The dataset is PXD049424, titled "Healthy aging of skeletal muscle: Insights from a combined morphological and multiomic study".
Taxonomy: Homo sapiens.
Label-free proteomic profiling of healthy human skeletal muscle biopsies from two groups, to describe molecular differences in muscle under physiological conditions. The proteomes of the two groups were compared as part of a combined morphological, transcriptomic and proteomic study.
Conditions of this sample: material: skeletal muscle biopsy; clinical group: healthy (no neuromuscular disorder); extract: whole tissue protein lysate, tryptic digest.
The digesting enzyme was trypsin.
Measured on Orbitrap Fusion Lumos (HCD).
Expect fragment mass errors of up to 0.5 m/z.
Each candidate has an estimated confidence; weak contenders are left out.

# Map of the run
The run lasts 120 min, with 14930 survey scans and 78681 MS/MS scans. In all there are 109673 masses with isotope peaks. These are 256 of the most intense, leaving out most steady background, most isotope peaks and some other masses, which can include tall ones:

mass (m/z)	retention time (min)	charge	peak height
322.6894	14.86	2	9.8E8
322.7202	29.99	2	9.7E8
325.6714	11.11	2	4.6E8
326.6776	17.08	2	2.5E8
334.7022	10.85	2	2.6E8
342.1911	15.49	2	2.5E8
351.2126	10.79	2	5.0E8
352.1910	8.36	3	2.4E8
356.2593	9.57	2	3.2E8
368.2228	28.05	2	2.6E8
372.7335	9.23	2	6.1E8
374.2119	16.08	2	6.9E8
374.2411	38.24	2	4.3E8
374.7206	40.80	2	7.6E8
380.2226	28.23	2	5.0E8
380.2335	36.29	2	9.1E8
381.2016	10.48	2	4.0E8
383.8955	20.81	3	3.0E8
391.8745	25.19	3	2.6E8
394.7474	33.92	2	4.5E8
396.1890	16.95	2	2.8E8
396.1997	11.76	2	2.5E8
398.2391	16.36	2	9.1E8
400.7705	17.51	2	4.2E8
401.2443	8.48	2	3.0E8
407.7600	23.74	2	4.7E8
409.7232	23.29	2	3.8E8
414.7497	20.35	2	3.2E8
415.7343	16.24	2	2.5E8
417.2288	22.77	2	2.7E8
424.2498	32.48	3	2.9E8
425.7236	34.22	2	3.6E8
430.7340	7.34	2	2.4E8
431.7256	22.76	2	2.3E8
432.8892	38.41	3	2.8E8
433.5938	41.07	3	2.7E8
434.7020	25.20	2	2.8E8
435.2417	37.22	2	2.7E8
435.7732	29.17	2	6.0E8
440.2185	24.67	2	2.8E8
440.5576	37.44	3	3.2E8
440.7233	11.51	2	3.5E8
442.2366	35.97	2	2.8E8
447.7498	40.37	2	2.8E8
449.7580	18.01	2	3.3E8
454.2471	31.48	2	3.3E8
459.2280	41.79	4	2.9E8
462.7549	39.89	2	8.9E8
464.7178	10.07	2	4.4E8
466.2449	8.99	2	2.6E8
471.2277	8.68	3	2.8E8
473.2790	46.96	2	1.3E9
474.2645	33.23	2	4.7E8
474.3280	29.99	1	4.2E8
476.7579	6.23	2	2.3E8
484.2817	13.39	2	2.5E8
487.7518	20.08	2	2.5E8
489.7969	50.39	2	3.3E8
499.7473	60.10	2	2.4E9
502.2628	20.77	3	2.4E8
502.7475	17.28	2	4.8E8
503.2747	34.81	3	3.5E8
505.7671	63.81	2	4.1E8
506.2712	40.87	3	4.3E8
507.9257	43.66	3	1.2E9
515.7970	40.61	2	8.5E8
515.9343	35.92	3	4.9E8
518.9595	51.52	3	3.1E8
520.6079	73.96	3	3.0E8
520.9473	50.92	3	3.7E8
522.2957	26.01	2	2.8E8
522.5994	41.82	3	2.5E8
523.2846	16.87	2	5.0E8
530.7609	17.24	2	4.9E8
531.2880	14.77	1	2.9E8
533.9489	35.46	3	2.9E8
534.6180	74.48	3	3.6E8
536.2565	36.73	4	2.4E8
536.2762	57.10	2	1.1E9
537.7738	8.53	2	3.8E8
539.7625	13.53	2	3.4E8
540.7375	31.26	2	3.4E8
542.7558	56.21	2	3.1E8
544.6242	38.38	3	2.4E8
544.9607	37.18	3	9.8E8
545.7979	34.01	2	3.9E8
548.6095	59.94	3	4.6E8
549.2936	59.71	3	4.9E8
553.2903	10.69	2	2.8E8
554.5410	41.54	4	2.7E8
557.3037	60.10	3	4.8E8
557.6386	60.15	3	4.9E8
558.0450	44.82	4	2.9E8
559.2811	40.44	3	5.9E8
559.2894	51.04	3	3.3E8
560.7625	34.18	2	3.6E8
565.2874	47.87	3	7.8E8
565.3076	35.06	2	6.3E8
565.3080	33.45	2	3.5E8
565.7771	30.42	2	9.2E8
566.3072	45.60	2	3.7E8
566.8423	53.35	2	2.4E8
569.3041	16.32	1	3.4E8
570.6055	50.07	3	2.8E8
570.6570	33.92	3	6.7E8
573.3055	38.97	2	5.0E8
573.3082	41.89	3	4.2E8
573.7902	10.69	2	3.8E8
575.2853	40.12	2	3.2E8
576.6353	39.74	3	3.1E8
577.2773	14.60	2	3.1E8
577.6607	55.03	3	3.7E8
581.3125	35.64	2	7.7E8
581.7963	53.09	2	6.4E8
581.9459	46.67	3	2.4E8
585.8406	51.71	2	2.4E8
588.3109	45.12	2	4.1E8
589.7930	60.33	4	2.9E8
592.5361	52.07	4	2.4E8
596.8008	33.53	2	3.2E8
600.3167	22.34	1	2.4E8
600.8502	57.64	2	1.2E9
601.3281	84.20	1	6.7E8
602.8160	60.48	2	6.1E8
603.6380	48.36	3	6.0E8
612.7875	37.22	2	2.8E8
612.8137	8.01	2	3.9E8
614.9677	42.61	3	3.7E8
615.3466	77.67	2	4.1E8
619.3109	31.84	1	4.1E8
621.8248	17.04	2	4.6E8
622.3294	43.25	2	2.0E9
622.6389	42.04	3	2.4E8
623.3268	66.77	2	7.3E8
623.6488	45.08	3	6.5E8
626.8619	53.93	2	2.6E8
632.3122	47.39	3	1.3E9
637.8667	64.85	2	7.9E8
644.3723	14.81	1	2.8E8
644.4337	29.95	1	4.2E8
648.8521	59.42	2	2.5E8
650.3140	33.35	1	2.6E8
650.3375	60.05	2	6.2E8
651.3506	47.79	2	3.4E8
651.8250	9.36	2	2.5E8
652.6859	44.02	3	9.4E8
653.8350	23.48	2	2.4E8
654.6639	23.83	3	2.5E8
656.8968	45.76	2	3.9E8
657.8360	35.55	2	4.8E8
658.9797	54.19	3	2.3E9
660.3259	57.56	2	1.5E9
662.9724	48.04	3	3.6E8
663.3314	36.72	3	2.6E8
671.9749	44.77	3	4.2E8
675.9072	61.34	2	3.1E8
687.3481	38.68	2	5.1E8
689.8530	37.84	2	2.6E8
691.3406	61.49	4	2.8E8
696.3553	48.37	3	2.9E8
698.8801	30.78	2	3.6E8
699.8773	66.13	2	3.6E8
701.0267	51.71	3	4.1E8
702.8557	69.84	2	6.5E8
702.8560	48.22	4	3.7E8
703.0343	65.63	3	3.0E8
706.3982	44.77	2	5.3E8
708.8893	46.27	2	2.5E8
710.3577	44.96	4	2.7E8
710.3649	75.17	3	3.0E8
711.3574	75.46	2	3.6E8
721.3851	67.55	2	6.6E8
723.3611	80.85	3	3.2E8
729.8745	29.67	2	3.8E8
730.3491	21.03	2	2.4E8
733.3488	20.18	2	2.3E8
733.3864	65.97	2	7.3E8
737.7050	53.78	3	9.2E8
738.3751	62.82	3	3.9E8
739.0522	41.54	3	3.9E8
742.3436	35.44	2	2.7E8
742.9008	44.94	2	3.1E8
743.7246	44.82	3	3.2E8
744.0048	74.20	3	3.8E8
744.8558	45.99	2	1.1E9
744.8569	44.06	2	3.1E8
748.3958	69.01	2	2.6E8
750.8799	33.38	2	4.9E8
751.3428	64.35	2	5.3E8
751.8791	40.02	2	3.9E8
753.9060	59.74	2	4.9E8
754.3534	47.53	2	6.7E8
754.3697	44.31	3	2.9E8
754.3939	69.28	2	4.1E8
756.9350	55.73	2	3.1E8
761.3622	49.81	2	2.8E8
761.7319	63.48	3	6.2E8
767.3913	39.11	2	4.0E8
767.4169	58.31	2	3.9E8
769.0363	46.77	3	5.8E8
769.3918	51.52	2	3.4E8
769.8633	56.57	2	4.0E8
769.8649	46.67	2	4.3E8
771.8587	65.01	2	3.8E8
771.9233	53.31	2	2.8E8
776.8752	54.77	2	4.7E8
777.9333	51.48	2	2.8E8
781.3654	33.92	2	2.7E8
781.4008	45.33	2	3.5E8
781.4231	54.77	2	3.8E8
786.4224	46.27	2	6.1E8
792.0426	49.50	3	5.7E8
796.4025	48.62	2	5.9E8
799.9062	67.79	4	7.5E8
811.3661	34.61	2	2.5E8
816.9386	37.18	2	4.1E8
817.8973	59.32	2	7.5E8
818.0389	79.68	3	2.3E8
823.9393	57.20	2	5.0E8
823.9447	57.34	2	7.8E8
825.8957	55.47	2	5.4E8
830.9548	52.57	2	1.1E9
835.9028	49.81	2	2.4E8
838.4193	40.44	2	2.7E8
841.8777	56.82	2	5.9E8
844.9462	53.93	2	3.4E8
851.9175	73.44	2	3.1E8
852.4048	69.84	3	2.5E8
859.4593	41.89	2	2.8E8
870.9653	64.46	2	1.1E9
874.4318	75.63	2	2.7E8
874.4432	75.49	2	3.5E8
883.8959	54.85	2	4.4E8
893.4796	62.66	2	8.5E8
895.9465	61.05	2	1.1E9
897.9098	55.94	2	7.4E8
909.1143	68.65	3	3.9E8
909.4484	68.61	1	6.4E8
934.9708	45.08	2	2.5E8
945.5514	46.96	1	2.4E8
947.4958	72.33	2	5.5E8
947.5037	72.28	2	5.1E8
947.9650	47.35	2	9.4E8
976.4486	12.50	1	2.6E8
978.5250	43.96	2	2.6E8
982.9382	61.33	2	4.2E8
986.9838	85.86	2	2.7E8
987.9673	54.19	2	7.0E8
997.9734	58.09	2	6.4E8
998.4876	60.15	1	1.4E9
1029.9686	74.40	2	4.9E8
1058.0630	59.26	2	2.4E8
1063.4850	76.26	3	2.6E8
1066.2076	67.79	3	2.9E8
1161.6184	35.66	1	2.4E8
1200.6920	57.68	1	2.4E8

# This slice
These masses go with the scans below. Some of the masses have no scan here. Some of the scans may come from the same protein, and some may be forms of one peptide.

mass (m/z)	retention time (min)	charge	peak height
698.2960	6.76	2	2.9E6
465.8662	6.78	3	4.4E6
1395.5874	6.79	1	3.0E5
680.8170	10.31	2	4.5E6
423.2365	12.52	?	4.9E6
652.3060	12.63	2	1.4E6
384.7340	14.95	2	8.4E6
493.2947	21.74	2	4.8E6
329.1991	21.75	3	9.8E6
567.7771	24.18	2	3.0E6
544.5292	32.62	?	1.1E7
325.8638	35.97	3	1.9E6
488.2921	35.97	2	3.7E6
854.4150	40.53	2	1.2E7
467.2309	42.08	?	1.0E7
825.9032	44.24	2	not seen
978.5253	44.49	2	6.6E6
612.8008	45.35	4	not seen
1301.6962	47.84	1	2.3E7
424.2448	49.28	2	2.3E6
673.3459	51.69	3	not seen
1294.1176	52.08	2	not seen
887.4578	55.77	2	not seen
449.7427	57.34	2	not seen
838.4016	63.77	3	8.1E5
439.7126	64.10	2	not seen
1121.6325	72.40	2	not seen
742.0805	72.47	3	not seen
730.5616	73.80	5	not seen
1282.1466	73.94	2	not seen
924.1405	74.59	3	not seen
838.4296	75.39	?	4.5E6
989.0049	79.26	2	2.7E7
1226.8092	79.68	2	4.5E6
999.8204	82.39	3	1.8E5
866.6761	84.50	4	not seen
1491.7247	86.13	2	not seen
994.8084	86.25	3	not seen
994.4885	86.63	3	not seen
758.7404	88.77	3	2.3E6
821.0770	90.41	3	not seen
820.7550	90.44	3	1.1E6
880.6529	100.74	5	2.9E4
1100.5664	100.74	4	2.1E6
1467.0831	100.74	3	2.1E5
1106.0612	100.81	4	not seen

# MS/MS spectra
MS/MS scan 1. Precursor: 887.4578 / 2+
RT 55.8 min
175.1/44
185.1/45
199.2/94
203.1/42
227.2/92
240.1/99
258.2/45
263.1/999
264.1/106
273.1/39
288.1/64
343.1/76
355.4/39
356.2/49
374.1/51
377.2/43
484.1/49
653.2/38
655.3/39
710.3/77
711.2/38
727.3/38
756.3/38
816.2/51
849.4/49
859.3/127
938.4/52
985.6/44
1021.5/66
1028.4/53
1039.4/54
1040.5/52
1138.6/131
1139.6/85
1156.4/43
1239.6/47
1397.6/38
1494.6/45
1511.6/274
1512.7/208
Ion assignments: 263.1 y2; 377.2 y3; 227.2 b2; 356.2 b3; 484.1 b4; 710.3 b6; 938.4 b8; 1039.4 b9; 1138.6 b10; 1239.6 b11; 1397.6 b13; 1511.6 b14; 1021.5 b9-H2O; 1494.6 b14-NH3; 199.2 a2; 711.2 b6 iso1; 1139.6 b10 iso1; 1512.7 b14 iso1
Top hit: IIEKPEPMTVTTGNPF
Assignment confidence: secure

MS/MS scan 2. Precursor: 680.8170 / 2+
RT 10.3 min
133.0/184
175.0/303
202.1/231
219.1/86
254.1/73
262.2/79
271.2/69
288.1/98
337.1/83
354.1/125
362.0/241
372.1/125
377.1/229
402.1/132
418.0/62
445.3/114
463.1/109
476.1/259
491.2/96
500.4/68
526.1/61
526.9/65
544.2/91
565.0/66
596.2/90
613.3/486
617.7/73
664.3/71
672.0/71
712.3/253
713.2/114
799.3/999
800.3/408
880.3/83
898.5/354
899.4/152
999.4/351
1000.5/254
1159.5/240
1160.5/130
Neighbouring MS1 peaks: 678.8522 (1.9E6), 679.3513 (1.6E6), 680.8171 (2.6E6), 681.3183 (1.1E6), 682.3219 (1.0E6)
Ion assignments: 175.0 y1; 377.1 y3; 476.1 y4; 613.3 y5; 712.3 y6; 799.3 y7; 898.5 y8; 999.4 y9; 500.4 y9²⁺; 1159.5 y10; 202.1 b2; 362.0 b3; 463.1 b4; 596.2 y5-NH3; 880.3 y8-H2O; 491.2 y9-H2O²⁺; 544.2 b5-H2O; 713.2 y6 iso1; 800.3 y7 iso1; 899.4 y8 iso1; 1000.5 y9 iso1; 1160.5 y10 iso1
Top hit: SNC(cam)TVSVHVSDR
Assignment confidence: secure

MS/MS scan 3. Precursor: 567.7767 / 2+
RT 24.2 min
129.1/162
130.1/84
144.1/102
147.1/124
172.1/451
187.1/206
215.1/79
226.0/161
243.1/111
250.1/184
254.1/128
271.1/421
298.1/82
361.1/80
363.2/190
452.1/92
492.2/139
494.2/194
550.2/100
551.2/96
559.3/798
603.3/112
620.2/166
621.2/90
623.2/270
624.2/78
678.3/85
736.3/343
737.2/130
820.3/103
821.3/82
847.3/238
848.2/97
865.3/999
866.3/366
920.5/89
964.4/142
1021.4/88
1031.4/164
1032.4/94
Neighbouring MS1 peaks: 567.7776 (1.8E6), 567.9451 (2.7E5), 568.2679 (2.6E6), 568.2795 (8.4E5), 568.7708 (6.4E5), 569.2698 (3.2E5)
Ion assignments: 147.1 y1; 250.1 y2; 492.2 y4; 620.2 y5; 820.3 y7; 129.1 y1-H2O; 361.1 y3-H2O; 603.3 y5-NH3; 298.1 b3-NH3; 621.2 y5 iso1
Top hit: QGESIQLECK
Assignment confidence: secure

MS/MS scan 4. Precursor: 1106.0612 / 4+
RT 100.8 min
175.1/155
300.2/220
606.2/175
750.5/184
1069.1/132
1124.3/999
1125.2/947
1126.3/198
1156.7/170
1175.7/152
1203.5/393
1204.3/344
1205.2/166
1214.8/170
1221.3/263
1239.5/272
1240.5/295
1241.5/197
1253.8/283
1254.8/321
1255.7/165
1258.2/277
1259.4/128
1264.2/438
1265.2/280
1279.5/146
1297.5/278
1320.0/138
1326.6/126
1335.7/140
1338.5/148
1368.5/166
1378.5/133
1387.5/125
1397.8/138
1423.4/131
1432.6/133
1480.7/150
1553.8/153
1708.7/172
Ion assignments: 175.1 y1; 606.2 y5; 1124.3 y9; 1480.7 y12; 1203.5 y21²⁺; 1253.8 y22²⁺; 300.2 b3; 1338.5 b13; 1378.5 b27²⁺; 1239.5 y10 or b12
Top hit: LADFSVETGSPIVLEATYTGTPPISVSWIKDEYLISQSER with a sodium ion in place of a proton (+21.982 Da); the site is not settled
Assignment confidence: uncertain

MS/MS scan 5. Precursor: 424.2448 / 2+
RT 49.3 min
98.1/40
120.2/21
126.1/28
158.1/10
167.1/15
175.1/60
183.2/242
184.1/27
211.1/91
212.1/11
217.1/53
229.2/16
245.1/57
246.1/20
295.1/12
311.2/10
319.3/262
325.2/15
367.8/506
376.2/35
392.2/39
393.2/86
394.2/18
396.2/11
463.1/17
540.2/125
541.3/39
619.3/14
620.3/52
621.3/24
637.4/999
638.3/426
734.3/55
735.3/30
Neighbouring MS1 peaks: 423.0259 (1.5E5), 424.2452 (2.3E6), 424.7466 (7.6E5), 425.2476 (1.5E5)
Ion assignments: 175.1 y1; 246.1 y2; 393.2 y3; 540.2 y4; 637.4 y5; 319.3 y5²⁺; 734.3 y6; 367.8 y6²⁺; 211.1 b2; 376.2 y3-NH3; 620.3 y5-NH3; 183.2 a2; 120.2 immonium F; 394.2 y3 iso1; 541.3 y4 iso1; 621.3 y5-NH3 iso1; 638.3 y5 iso1; 735.3 y6 iso1
Top hit: LPPFFAR
Assignment confidence: secure

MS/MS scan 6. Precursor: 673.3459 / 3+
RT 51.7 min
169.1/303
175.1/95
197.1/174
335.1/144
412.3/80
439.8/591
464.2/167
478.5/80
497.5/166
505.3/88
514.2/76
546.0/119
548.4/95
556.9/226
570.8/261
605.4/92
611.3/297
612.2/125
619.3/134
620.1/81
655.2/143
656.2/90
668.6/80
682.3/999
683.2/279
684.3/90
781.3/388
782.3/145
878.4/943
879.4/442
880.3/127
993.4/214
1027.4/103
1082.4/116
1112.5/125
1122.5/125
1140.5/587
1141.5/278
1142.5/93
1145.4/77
Ion assignments: 175.1 y1; 335.1 y2; 464.2 y3; 611.3 y4; 682.3 y5; 781.3 y6; 878.4 y7; 439.8 y7²⁺; 1082.4 y9; 412.3 b7²⁺; 993.4 b9; 497.5 b9²⁺; 1140.5 b10; 570.8 b10²⁺; 619.3 b11²⁺; 668.6 b12²⁺; 1122.5 b10-H2O; 612.2 y4 iso1; 683.2 y5 iso1; 782.3 y6 iso1; 879.4 y7 iso1; 1141.5 b10 iso1
Top hit: LKDVHETLGFPVAFEC(cam)R
Assignment confidence: secure

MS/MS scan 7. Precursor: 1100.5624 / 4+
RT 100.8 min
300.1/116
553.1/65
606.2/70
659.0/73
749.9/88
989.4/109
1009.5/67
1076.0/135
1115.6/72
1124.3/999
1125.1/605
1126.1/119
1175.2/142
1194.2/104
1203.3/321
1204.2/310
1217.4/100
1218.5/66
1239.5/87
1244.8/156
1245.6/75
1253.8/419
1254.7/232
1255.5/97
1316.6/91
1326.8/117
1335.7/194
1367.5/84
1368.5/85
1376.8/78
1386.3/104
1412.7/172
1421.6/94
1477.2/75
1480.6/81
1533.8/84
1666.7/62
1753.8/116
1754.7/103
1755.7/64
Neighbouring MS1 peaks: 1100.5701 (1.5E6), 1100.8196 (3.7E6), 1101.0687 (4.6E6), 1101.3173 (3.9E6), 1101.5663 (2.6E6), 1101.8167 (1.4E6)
Ion assignments: 606.2 y5; 1124.3 y9; 1239.5 y10; 1480.6 y12; 1666.7 y13; 1753.8 y14; 1203.3 y21²⁺; 1253.8 y22²⁺; 1421.6 y25²⁺; 300.1 b3; 1217.4 b12; 1316.6 b13; 659.0 b13²⁺; 1194.2 y21-H2O²⁺; 1244.8 y22-H2O²⁺; 1376.8 y24-H2O²⁺; 989.4 b10-H2O; 1125.1 y9 iso1; 1218.5 b12 iso1; 1754.7 y14 iso1
Top hit: LADFSVETGSPIVLEATYTGTPPISVSWIKDEYLISQSER
Assignment confidence: probable

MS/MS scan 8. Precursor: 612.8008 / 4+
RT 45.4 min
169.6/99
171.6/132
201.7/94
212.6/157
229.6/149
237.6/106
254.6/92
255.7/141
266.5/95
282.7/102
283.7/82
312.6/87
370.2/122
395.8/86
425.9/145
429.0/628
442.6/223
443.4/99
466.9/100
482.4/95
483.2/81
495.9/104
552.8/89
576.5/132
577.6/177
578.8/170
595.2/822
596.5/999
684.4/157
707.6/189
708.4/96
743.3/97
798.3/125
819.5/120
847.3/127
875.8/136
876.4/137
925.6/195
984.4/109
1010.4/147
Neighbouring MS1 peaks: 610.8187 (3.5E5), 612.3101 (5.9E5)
Ion assignments: 743.3 y6; 819.5 y14²⁺; 875.8 y15²⁺; 925.6 y16²⁺ or b9
Top hit: NNVASLVINKVDHSDVGEYSC(cam)K
Assignment confidence: probable

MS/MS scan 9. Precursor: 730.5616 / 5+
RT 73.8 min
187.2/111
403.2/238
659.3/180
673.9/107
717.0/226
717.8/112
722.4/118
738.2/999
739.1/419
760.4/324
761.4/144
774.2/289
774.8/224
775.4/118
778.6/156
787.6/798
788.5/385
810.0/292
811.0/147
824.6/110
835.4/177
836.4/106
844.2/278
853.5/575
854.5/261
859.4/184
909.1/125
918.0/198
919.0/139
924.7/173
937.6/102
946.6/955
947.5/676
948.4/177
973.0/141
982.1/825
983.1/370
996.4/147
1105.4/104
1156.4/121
Ion assignments: 403.2 y3; 659.3 y6; 760.4 y7; 859.4 y8; 996.4 y9; 1156.4 y10; 717.0 y12²⁺; 810.0 y14²⁺; 853.5 y15²⁺; 918.0 y16²⁺; 946.6 y17²⁺; 982.1 y18²⁺; 722.4 b6; 835.4 b7; 738.2 b13²⁺; 787.6 b14²⁺; 844.2 b15²⁺; 909.1 y16-H2O²⁺; 937.6 y17-H2O²⁺; 973.0 b18²⁺ or y18-H2O²⁺; 761.4 y7 iso1; 836.4 b7 iso1
Top hit: KSPFFDIKPVSIDVIAGESADFEC(cam)HVTGAQPMR
Assignment confidence: secure

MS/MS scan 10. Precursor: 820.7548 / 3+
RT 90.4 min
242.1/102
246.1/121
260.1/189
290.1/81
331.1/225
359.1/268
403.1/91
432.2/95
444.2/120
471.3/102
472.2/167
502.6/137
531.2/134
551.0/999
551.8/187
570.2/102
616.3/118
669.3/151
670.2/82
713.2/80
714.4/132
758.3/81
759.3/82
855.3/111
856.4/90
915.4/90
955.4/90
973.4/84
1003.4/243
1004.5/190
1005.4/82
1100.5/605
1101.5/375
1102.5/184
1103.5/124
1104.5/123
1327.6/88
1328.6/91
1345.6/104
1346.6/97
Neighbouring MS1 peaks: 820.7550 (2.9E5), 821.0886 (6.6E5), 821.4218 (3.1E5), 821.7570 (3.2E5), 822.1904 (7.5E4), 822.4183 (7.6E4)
Ion assignments: 246.1 y2; 432.2 y3; 531.2 y4; 759.3 y6; 1003.4 y8; 1100.5 y9; 551.0 y9²⁺; 1345.6 y12; 260.1 b3; 359.1 b4; 472.2 b5; 713.2 b7; 1328.6 y12-NH3; 242.1 b3-H2O; 855.3 b8-H2O; 331.1 a4; 1004.5 y8 iso1; 1101.5 y9 iso1; 1346.6 y12 iso1
Top hit: GSDVILQC(cam)EISGTPPFEVVWVK
Assignment confidence: secure

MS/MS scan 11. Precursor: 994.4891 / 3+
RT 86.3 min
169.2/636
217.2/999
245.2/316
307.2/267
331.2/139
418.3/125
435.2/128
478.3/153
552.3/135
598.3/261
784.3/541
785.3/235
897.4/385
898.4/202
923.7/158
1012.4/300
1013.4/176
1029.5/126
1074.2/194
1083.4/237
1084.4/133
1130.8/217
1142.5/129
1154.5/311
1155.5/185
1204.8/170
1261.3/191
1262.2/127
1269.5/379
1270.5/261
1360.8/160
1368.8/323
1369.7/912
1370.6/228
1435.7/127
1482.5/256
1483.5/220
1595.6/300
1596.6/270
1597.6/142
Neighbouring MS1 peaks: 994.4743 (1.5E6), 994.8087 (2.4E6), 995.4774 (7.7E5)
Ion assignments: 307.2 y2; 435.2 y3; 598.3 y4; 784.3 y6; 897.4 y7; 1012.4 y8; 1083.4 y9; 1154.5 y10; 1269.5 y11; 1482.5 y13; 1595.6 y14; 923.7 y16²⁺; 1074.2 y19²⁺; 1130.8 y20²⁺; 1261.3 y22²⁺; 245.2 b2; 217.2 a2; 1368.8 y12 or b12-H2O; 785.3 y6 iso1; 898.4 y7 iso1; 1013.4 y8 iso1; 1084.4 y9 iso1; 1155.5 y10 iso1; 1270.5 y11 iso1; 1483.5 y13 iso1; 1596.6 y14 iso1
Top hit: IMSENFLTSIHILNVDAADIGEYQC(cam)K
Assignment confidence: secure

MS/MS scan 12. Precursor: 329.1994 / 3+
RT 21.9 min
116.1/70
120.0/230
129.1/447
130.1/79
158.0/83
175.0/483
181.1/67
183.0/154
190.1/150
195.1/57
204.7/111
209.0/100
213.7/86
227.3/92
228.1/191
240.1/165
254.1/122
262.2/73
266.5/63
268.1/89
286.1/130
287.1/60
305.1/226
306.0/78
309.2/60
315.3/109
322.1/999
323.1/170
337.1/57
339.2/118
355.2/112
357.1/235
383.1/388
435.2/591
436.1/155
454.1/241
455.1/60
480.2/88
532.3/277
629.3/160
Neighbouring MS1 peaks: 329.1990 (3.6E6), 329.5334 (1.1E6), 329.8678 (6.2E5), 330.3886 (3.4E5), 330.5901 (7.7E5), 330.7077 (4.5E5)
Ion assignments: 175.0 y1; 322.1 y2; 435.2 y3; 532.3 y4; 266.5 y4²⁺; 629.3 y5; 315.3 y5²⁺; 228.1 b2; 357.1 b3; 454.1 b4; 158.0 y1-NH3; 305.1 y2-NH3; 339.2 b3-H2O; 120.0 immonium F; 436.1 y3 iso1; 455.1 b4 iso1
Top hit: VKEPPIFR
Assignment confidence: secure

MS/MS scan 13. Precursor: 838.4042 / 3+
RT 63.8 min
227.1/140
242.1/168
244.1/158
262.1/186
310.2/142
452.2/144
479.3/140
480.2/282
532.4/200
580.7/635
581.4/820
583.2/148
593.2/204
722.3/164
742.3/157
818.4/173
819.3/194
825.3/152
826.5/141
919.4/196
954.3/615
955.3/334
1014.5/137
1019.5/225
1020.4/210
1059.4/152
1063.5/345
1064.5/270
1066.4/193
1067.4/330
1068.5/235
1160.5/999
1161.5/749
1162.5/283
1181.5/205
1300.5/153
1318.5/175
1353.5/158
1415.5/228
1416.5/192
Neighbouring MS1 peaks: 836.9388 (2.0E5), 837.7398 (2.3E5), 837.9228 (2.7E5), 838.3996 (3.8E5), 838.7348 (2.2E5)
Ion assignments: 310.2 y2; 583.2 y4; 819.3 y6; 1063.5 y8; 532.4 y8²⁺; 1160.5 y9; 580.7 y9²⁺; 1318.5 y11; 244.1 b3; 480.2 b5; 593.2 b6; 722.3 b7; 825.3 b8; 954.3 b9; 1067.4 b10; 1353.5 b13; 479.3 y3-NH3; 955.3 b9 iso1; 1064.5 y8 iso1; 1068.5 b10 iso1; 1161.5 y9 iso1
Top hit: GADVHLECELQGTPPFHVSWYK
Assignment confidence: secure

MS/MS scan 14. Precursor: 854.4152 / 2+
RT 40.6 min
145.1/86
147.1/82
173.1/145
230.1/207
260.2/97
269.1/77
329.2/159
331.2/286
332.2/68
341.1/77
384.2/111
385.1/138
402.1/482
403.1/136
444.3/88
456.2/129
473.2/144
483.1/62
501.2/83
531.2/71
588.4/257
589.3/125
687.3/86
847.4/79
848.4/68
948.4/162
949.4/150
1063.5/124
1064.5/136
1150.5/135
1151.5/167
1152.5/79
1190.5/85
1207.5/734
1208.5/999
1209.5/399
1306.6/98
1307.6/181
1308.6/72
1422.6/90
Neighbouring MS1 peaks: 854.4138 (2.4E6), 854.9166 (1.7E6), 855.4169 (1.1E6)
Ion assignments: 147.1 y1; 260.2 y2; 331.2 y3; 444.3 y4; 531.2 y5; 588.4 y6; 687.3 y7; 847.4 y8; 948.4 y9; 1063.5 y10; 1150.5 y11; 1207.5 y12; 1306.6 y13; 173.1 b2; 402.1 b4; 501.2 b5; 1190.5 y12-NH3; 269.1 b3-H2O; 384.2 b4-H2O; 385.1 b4-NH3; 483.1 b5-H2O; 145.1 a2; 473.2 a5; 403.1 b4 iso1; 589.3 y6 iso1
Top hit: ATNDVGSDTC(cam)VGSIALK
Assignment confidence: secure

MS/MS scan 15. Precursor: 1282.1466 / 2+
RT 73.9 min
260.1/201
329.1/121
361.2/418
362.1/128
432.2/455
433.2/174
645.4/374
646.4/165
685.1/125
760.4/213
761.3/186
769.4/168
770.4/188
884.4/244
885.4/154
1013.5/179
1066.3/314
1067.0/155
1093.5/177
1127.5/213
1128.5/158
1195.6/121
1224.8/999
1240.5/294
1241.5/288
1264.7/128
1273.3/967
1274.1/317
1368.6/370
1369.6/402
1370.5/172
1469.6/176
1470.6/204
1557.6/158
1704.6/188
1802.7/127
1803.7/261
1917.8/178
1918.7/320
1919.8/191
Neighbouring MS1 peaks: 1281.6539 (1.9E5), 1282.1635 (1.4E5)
Ion assignments: 260.1 y2; 361.2 y3; 432.2 y4; 645.4 y6; 760.4 y7; 1093.5 y10; 1224.8 y22²⁺; 769.4 b7; 884.4 b8; 1013.5 b9; 1241.5 b11; 1369.6 b12; 1470.6 b13; 1557.6 b14; 1704.6 b15; 1803.7 b16; 1918.7 b17; 1066.3 b19²⁺; 770.4 b14-H2O²⁺; 1273.3 prec-H2O²⁺; 362.1 y3 iso1; 433.2 y4 iso1; 646.4 y6 iso1; 885.4 b8 iso1; 1370.5 b12 iso1; 1919.8 b17 iso1
Top hit: DGVLLRDDEN(deam)LQTSFVDNVATLK
Assignment confidence: uncertain
Competing matches: DGVLLRDDENLQ(deam)TSFVDNVATLK, uncertain
The peaks do not settle the modification site.

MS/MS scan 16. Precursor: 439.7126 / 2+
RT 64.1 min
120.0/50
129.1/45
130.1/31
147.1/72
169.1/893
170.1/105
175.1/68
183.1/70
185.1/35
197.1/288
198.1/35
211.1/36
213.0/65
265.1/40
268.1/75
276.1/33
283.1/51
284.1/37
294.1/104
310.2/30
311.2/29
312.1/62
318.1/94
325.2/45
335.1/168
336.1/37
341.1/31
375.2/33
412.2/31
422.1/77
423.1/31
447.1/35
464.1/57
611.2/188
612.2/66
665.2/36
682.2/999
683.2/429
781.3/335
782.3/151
Against scan 6, the neutral mass is about 1139.61 Da lighter. Recurring here: scan 6's y1, y2, y3, y4, y5 and y6.
Ion assignments: 175.1 y1; 335.1 y2; 464.1 y3; 611.2 y4; 682.2 y5; 781.3 y6; 197.1 b2; 268.1 b3; 318.1 y2-NH3; 447.1 y3-NH3; 665.2 y5-NH3; 169.1 a2; 120.0 immonium F; 612.2 y4 iso1; 683.2 y5 iso1; 782.3 y6 iso1
Top hit: PVAFEC(cam)R
Assignment confidence: secure

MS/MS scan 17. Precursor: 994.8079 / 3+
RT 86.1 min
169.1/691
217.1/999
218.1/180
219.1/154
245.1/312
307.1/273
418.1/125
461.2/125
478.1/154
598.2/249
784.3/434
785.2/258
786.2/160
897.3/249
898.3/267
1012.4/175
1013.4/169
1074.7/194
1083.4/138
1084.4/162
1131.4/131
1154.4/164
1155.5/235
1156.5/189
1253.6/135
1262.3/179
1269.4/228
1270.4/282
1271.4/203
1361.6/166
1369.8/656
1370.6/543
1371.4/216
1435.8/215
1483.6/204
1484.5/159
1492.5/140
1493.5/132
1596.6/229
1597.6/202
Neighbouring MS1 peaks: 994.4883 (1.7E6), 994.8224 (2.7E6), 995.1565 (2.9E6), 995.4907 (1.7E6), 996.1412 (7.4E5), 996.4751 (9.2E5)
Against scan 11, the neutral mass is about 0.96 Da heavier. The peaks in common include that scan's y4, y6, y7, y8, y9, y10, y11 and y19²⁺.
Ion assignments: 307.1 y2; 598.2 y4; 784.3 y6; 897.3 y7; 1012.4 y8; 1083.4 y9; 1154.4 y10; 1269.4 y11; 1483.6 y13; 1596.6 y14; 1074.7 y19²⁺; 1131.4 y20²⁺; 1369.8 y24²⁺; 245.1 b2; 461.2 b4; 217.1 a2; 418.1 y3-NH3 or b7²⁺; 785.2 y6 iso1; 1484.5 y13 iso1; 1597.6 y14 iso1
Top hit: IMSENFLTSIHILN(deam)VDAADIGEYQC(cam)K
Assignment confidence: probable

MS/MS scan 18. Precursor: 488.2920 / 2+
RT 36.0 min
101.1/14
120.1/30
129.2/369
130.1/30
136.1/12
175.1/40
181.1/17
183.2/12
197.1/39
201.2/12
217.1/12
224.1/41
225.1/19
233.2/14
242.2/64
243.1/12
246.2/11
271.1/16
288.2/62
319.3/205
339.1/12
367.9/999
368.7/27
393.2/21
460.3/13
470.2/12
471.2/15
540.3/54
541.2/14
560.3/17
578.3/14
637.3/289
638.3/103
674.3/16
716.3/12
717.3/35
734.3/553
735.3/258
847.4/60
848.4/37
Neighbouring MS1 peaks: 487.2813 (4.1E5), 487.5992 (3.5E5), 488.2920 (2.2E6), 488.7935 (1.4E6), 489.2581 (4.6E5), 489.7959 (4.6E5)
Compared with scan 5, this peptide measures about 128.09 Da heavier. Shared peaks include that scan's y1, y2, y3, y4, y5, y5²⁺, y6 and y6²⁺.
Ion assignments: 175.1 y1; 246.2 y2; 393.2 y3; 540.3 y4; 637.3 y5; 319.3 y5²⁺; 734.3 y6; 367.9 y6²⁺; 847.4 y7; 242.2 b2; 717.3 y6-NH3; 224.1 b2-H2O; 120.1 immonium F; 541.2 y4 iso1; 638.3 y5 iso1; 735.3 y6 iso1; 848.4 y7 iso1
Top hit: KLPPFFAR
Assignment confidence: secure

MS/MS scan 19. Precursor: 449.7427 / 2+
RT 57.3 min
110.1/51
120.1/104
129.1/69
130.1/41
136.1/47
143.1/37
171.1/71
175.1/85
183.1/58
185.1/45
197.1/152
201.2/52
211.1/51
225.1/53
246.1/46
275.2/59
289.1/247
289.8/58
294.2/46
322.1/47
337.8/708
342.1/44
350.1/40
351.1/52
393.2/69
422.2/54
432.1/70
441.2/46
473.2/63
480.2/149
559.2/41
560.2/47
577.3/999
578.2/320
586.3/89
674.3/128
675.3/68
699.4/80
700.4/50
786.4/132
Ion assignments: 175.1 y1; 246.1 y2; 393.2 y3; 480.2 y4; 577.3 y5; 289.1 y5²⁺; 674.3 y6; 337.8 y6²⁺; 225.1 b2; 322.1 b3; 559.2 y5-H2O; 560.2 y5-NH3; 197.1 a2; 294.2 a3; 120.1 immonium F; 578.2 y5 iso1; 675.3 y6 iso1
Top hit: (pyro)-QLPPSFAR
Assignment confidence: secure

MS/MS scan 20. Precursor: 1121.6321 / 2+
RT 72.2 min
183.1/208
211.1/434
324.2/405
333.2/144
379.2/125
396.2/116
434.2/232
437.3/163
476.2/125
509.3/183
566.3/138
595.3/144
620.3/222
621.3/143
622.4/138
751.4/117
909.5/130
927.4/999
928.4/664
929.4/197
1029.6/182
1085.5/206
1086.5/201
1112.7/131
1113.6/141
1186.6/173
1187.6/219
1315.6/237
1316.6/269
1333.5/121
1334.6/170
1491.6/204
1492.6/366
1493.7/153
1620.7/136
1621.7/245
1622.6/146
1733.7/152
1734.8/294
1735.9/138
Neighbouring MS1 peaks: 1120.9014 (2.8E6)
Ion assignments: 333.2 y2; 434.2 y3; 620.3 y5; 927.4 y8; 1085.5 y10; 1186.6 y11; 1333.5 y12; 1491.6 y14; 1620.7 y15; 1733.7 y16; 396.2 b4; 509.3 b5; 751.4 b7; 909.5 b9; 1315.6 b13; 1316.6 y12-NH3; 379.2 b4-NH3; 1492.6 b15-NH3; 1112.7 prec-H2O²⁺; 928.4 y8 iso1; 1493.7 b15-NH3 iso1
Top hit: GKPLILEGTFTGTPPISVTWK
Assignment confidence: secure

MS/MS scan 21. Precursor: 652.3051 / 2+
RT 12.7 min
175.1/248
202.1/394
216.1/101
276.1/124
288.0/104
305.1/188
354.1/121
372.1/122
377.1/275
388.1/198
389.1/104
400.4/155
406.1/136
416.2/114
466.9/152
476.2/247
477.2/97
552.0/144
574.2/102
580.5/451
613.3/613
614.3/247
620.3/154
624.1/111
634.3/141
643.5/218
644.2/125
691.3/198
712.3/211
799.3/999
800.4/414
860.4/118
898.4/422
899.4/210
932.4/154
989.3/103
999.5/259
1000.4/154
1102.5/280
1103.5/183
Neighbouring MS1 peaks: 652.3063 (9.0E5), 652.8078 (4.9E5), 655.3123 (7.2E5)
Compared with scan 2, this peptide measures about 57.02 Da lighter. Recurring here: scan 2's y1, y3, y4, y5, y6, y7, y8 and y9. Moved by the same mass: that scan's b3 to 305.1, b4 to 406.1, y10 to 1102.5.
Ion assignments: 175.1 y1; 377.1 y3; 476.2 y4; 613.3 y5; 712.3 y6; 799.3 y7; 400.4 y7²⁺; 898.4 y8; 999.5 y9; 1102.5 y10; 552.0 y10²⁺; 202.1 b2; 305.1 b3; 406.1 b4; 691.3 b7; 288.0 b3-NH3; 388.1 b4-H2O; 574.2 b6-H2O; 643.5 prec-H2O²⁺; 614.3 y5 iso1; 800.4 y7 iso1; 899.4 y8 iso1; 1000.4 y9 iso1; 1103.5 y10 iso1
Top hit: SNCTVSVHVSDR
Assignment confidence: secure

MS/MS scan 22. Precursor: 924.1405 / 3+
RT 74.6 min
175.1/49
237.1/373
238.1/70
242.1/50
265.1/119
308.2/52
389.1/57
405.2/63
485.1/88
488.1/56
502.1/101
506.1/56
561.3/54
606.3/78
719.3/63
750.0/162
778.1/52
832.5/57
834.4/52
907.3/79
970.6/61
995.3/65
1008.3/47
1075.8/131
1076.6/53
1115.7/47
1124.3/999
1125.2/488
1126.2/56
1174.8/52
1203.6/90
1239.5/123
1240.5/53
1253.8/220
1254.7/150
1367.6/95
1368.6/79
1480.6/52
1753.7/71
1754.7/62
Against scan 7, the neutral mass is about 1628.82 Da lighter. The peaks in common include that scan's y5, y10, y12, y14, y21²⁺ and y22²⁺.
Ion assignments: 175.1 y1; 606.3 y5; 719.3 y6; 832.5 y7; 995.3 y8; 1239.5 y10; 1367.6 y11; 1480.6 y12; 1753.7 y14; 1075.8 y18²⁺; 750.0 y19³⁺; 1174.8 y20²⁺; 1203.6 y21²⁺; 1253.8 y22²⁺; 265.1 b2; 502.1 y4-NH3; 405.2 b4-H2O; 506.1 b5-H2O; 237.1 a2; 1124.3 y19²⁺ or y9; 1240.5 y10 iso1; 1368.6 y11 iso1; 1754.7 y14 iso1
Top hit: TYTGTPPISVSWIKDEYLISQSER
Assignment confidence: secure

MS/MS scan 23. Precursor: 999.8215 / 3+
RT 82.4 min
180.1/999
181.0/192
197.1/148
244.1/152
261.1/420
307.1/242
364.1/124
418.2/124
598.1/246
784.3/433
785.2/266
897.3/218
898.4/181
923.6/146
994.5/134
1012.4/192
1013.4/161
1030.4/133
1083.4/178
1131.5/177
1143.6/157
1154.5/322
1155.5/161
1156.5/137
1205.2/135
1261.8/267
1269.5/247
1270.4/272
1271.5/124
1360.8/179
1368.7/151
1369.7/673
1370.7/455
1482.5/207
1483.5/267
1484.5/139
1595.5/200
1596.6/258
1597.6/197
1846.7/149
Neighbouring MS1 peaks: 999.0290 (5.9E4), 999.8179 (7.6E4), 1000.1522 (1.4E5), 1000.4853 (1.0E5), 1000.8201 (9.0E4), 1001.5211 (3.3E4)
Against scan 11, this peptide measures about 16.00 Da heavier. The peaks in common include that scan's y7, y8, y9, y10, y11, y13, y14 and y16²⁺. Moved by the same mass: scan 11's b2 to 261.1.
Ion assignments: 307.1 y2; 598.1 y4; 364.1 y5²⁺; 784.3 y6; 897.3 y7; 1012.4 y8; 1083.4 y9; 1154.5 y10; 1269.5 y11; 1482.5 y13; 1595.5 y14; 923.6 y16²⁺; 261.1 b2; 418.2 y3-NH3; 785.2 y6 iso1; 1155.5 y10 iso1
Top hit: IM(ox)SENFLTSIHILNVDAADIGEYQC(cam)K
Assignment confidence: secure

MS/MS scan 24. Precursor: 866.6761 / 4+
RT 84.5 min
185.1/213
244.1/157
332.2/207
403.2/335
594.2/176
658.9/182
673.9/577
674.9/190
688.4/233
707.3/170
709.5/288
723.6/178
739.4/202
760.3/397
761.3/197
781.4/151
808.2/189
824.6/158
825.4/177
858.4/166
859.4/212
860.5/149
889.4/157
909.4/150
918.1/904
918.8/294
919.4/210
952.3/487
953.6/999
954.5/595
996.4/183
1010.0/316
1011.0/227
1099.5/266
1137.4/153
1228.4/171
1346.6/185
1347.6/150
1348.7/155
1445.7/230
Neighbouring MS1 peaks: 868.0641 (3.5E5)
Against scan 9, the neutral mass is about 185.10 Da lighter. Shared peaks include that scan's y3, y7, y8 and y9. Shifted by that mass, divided by the ion's charge: scan 9's y18²⁺ to 889.4 (y16²⁺ here).
Ion assignments: 403.2 y3; 760.3 y7; 859.4 y8; 996.4 y9; 1099.5 y10; 1228.4 y11; 688.4 y12²⁺; 781.4 y14²⁺; 889.4 y16²⁺; 918.1 y17²⁺; 953.6 y18²⁺; 1010.0 y19²⁺; 185.1 b2; 332.2 b3; 594.2 b5; 707.3 b6; 1346.6 b12; 1445.7 b13; 723.6 b13²⁺; 952.3 b18²⁺; 673.9 b12²⁺ or y19³⁺; 909.4 y17-NH3²⁺ or y17-H2O²⁺; 761.3 y7 iso1; 860.5 y8 iso1; 1347.6 b12 iso1
Top hit: SPFFDIKPVSIDVIAGESADFECHVTGAQPMR
Assignment confidence: secure

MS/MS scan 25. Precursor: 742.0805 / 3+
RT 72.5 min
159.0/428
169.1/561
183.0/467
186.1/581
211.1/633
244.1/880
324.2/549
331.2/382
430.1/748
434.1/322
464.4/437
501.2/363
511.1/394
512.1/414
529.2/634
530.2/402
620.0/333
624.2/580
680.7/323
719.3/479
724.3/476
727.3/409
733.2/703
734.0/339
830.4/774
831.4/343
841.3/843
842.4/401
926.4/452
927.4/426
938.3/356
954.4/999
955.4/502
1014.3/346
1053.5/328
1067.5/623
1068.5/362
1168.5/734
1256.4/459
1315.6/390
Ion assignments: 434.1 y3; 830.4 y7; 927.4 y8; 464.4 y8²⁺; 1067.5 y10; 1168.5 y11; 1315.6 y12; 186.1 b2; 529.2 b10²⁺; 159.0 immonium W; 831.4 y7 iso1; 1068.5 y10 iso1
Top hit: GKPLILEGTFTGT(-h2o)PPISVTWK
Assignment confidence: outside chance
Competing matches: GKPLILEGTFT(-h2o)GTPPISVTWK, outside chance
The peaks do not settle the modification site.

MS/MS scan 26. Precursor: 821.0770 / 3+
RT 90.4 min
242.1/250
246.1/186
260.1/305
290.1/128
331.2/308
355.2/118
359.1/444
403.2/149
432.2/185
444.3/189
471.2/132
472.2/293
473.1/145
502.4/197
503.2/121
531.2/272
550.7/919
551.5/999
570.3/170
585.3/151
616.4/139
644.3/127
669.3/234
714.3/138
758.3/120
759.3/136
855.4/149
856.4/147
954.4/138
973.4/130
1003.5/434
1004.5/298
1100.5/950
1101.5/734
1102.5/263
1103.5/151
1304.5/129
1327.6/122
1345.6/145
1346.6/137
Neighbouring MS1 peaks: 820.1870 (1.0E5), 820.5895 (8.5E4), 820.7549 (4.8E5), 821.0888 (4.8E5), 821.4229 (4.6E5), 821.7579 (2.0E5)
Relative to scan 10, this peptide measures about 0.97 Da heavier. Recurring here: scan 10's b5, y2, y3, y4, y6, y9, y9²⁺ and y12.
Ion assignments: 246.1 y2; 432.2 y3; 531.2 y4; 759.3 y6; 1100.5 y9; 550.7 y9²⁺; 1345.6 y12; 260.1 b3; 359.1 b4; 472.2 b5; 585.3 b6; 714.3 b7; 242.1 b3-H2O; 331.2 a4; 444.3 a5; 502.4 y8²⁺ or b9²⁺; 1003.5 y8 or b9; 1346.6 y12 iso1
Top hit: GSDVILQ(deam)C(cam)EISGTPPFEVVWVK
Assignment confidence: favoured
Competing matches: GSDVILQC(cam)EISGTPPFEVVWVK at M+1, outside chance
Either deamidation, or the instrument picked a heavier isotope.

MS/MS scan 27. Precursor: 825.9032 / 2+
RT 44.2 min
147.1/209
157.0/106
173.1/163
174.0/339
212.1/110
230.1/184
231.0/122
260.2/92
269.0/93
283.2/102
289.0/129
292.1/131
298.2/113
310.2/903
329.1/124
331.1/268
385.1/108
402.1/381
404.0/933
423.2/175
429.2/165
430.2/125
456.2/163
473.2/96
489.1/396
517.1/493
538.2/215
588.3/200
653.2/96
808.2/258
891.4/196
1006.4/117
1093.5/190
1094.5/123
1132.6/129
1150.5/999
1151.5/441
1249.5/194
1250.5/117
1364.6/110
Relative to scan 14, this peptide measures about 57.02 Da lighter. Shared peaks include that scan's b2, b4, y1, y2, y3 and y6. Moved by the same mass: that scan's y9 to 891.4, y10 to 1006.4, y11 to 1093.5, y12 to 1150.5, y13 to 1249.5.
Ion assignments: 147.1 y1; 260.2 y2; 331.1 y3; 588.3 y6; 891.4 y9; 1006.4 y10; 1093.5 y11; 1150.5 y12; 1249.5 y13; 1364.6 y14; 173.1 b2; 402.1 b4; 538.2 y11-H2O²⁺; 1132.6 y12-H2O; 269.0 b3-H2O; 385.1 b4-NH3; 473.2 a5; 1094.5 y11 iso1; 1151.5 y12 iso1; 1250.5 y13 iso1
Top hit: ATNDVGSDTCVGSIALK
Assignment confidence: secure

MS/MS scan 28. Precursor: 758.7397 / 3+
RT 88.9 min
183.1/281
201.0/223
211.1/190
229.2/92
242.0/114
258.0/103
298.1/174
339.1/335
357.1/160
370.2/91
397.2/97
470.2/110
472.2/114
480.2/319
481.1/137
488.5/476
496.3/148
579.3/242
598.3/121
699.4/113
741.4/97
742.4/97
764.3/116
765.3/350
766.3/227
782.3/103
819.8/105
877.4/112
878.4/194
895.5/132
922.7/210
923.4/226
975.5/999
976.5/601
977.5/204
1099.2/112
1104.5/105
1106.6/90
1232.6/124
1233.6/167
Ion assignments: 480.2 y3; 579.3 y4; 765.3 y6; 878.4 y7; 975.5 y8; 488.5 y8²⁺; 1104.5 y9; 1232.6 y11; 229.2 b2; 357.1 b3; 470.2 b4; 598.3 b5; 699.4 b6; 211.1 b2-H2O; 339.1 b3-H2O; 782.3 b7-H2O; 895.5 b8-H2O; 201.0 a2; 481.1 y3 iso1; 976.5 y8 iso1
Top hit: EVQLQTTIEGAEPISVVWFK
Assignment confidence: secure

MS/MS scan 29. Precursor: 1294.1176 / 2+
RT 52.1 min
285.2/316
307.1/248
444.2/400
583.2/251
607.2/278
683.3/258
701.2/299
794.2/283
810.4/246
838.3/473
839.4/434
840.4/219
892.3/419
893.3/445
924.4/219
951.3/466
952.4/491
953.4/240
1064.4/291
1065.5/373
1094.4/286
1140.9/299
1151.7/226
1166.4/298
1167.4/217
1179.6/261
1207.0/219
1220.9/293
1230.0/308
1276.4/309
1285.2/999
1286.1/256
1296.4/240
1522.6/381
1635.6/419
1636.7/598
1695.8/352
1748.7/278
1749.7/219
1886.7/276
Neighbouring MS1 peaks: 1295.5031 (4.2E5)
Ion assignments: 307.1 y2; 444.2 y3; 607.2 y4; 892.3 y7; 1094.4 y9; 1522.6 y13; 1635.6 y14; 1748.7 y15; 1151.7 y20²⁺; 285.2 b2; 701.2 b6; 838.3 b7; 951.3 b8; 1064.4 b9; 1179.6 b10; 1140.9 b20²⁺; 1220.9 b21²⁺; 683.3 b6-H2O; 810.4 a7; 1749.7 y15 iso1
Top hit: HFDTSLHILN(deam)LEASDVGEYHC(cam)K at M+1
Assignment confidence: probable

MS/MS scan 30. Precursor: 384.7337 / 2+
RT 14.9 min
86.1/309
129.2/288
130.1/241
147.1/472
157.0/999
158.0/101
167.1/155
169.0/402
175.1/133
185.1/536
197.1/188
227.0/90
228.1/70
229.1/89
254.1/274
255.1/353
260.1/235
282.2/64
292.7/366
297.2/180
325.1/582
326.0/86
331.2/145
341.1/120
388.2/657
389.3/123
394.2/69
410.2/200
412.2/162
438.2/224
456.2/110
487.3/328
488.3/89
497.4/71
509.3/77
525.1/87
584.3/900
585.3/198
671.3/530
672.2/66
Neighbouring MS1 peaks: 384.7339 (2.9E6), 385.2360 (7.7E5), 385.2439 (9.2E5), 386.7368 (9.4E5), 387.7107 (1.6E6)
Ion assignments: 147.1 y1; 260.1 y2; 331.2 y3; 388.2 y4; 487.3 y5; 584.3 y6; 292.7 y6²⁺; 671.3 y7; 185.1 b2; 282.2 b3; 438.2 b5; 509.3 b6; 129.2 y1-H2O; 167.1 b2-H2O; 157.0 a2; 254.1 a3; 410.2 a5; 86.1 immonium L/I; 389.3 y4 iso1; 488.3 y5 iso1; 585.3 y6 iso1; 672.2 y7 iso1
Top hit: PSPVGALK
Assignment confidence: secure

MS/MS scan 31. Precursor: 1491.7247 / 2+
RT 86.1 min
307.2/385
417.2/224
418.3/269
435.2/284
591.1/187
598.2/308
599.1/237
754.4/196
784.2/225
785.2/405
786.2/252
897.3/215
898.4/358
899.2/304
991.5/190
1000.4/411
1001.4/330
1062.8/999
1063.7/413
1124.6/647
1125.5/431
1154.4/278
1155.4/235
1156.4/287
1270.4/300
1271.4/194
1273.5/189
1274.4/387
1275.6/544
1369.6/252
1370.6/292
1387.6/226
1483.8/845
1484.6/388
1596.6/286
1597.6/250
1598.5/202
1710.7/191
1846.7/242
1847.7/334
Ion assignments: no ion series assigned
Top hit: no reliable match

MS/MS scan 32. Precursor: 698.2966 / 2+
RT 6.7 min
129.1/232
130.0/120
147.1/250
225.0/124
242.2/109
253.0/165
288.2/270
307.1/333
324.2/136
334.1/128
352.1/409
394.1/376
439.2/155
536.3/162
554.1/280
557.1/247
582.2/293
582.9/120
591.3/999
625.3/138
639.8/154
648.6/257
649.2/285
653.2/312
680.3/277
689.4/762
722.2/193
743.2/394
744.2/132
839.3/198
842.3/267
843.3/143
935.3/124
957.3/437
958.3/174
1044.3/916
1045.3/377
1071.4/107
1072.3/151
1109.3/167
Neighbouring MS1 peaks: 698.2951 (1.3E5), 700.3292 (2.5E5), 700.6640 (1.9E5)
Ion assignments: 147.1 y1; 307.1 y2; 394.1 y3; 557.1 y4; 743.2 y6; 842.3 y7; 957.3 y8; 1044.3 y9; 591.3 y10²⁺; 352.1 b3; 439.2 b4; 554.1 b5; 653.2 b6; 839.3 b8; 129.1 y1-H2O; 582.2 y10-H2O²⁺; 639.8 y11-H2O²⁺; 334.1 b3-H2O; 1071.4 b10-H2O; 324.2 a3; 625.3 a6 or b11²⁺; 689.4 prec-H2O²⁺; 744.2 y6 iso1; 843.3 y7 iso1; 958.3 y8 iso1; 1045.3 y9 iso1
Top hit: VDHSDVGEYSC(cam)K
Assignment confidence: secure

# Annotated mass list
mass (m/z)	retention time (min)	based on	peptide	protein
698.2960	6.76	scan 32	VDHSDVGEYSC(cam)K	TTN
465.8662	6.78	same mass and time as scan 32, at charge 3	VDHSDVGEYSC(cam)K	TTN
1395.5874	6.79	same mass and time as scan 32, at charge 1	VDHSDVGEYSC(cam)K	TTN
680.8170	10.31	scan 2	SNC(cam)TVSVHVSDR	TTN
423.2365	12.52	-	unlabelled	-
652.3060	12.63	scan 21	SNCTVSVHVSDR	TTN
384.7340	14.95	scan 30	PSPVGALK	TTN (or a close relative)
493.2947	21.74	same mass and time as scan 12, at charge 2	VKEPPIFR	TTN
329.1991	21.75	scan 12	VKEPPIFR	TTN
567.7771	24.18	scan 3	QGESIQLECK	TTN
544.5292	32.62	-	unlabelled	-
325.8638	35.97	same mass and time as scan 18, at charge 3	KLPPFFAR	TTN
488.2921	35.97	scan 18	KLPPFFAR	TTN
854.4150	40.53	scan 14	ATNDVGSDTC(cam)VGSIALK	TTN
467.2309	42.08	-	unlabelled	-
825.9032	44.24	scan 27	ATNDVGSDTCVGSIALK	TTN
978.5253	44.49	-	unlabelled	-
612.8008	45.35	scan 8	NNVASLVINKVDHSDVGEYSC(cam)K	TTN
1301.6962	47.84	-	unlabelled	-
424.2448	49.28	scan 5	LPPFFAR	TTN
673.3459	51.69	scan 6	LKDVHETLGFPVAFEC(cam)R	TTN
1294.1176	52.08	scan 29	HFDTSLHILN(deam)LEASDVGEYHC(cam)K at M+1	TTN
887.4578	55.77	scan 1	IIEKPEPMTVTTGNPF	TTN
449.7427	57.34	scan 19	(pyro)-QLPPSFAR	TTN
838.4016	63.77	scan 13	GADVHLECELQGTPPFHVSWYK	TTN
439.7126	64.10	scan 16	PVAFEC(cam)R	TTN
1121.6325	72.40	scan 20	GKPLILEGTFTGTPPISVTWK	TTN
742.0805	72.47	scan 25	GKPLILEGTFTGT(-h2o)PPISVTWK (only a guess)	TTN, if the peptide is right
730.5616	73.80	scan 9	KSPFFDIKPVSIDVIAGESADFEC(cam)HVTGAQPMR	TTN
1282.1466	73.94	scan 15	DGVLLRDDEN(deam)LQTSFVDNVATLK (site uncertain)	TTN
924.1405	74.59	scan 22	TYTGTPPISVSWIKDEYLISQSER	TTN
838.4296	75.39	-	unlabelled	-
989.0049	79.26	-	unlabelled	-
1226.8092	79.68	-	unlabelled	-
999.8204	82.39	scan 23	IM(ox)SENFLTSIHILNVDAADIGEYQC(cam)K	TTN
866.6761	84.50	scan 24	SPFFDIKPVSIDVIAGESADFECHVTGAQPMR	TTN
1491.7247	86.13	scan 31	unlabelled	-
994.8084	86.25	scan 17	IMSENFLTSIHILN(deam)VDAADIGEYQC(cam)K	TTN
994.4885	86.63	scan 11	IMSENFLTSIHILNVDAADIGEYQC(cam)K	TTN
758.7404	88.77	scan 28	EVQLQTTIEGAEPISVVWFK	TTN
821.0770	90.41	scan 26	GSDVILQ(deam)C(cam)EISGTPPFEVVWVK (uncertain)	TTN
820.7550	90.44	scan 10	GSDVILQC(cam)EISGTPPFEVVWVK	TTN
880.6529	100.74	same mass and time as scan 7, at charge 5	LADFSVETGSPIVLEATYTGTPPISVSWIKDEYLISQSER	TTN
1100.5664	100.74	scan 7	LADFSVETGSPIVLEATYTGTPPISVSWIKDEYLISQSER	TTN
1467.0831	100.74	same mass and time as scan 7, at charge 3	LADFSVETGSPIVLEATYTGTPPISVSWIKDEYLISQSER	TTN
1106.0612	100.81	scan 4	LADFSVETGSPIVLEATYTGTPPISVSWIKDEYLISQSER with a sodium ion in place of a proton (+21.982 Da); the site is not settled (only a guess)	TTN, if the peptide is right

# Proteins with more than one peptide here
- Scans 1, 2, 3, 5, 6, 7, 8, 9, 10, 11, 12, 13, 14, 15, 16, 17, 18, 19, 20, 21, 22, 23, 24, 26, 27, 28, 29, 30 and 32: 24 peptides of Titin (TTN, Q8WZ42). These scans cover residues 7099-7106, 7138-7160, 7196-7228, 7305-7314, 7391-7420, 7437-7458, 7574-7589, 7653-7664, 7860-7899, 7999-8020, 8040-8047, 8049-8065, 8322-8329, 8340-8361, 8374-8416, 8435-8454 and 8809-8829 of its 34350 residues. 1 of the peptides could also come from a close relative. Scans 4 and 25 may belong here too.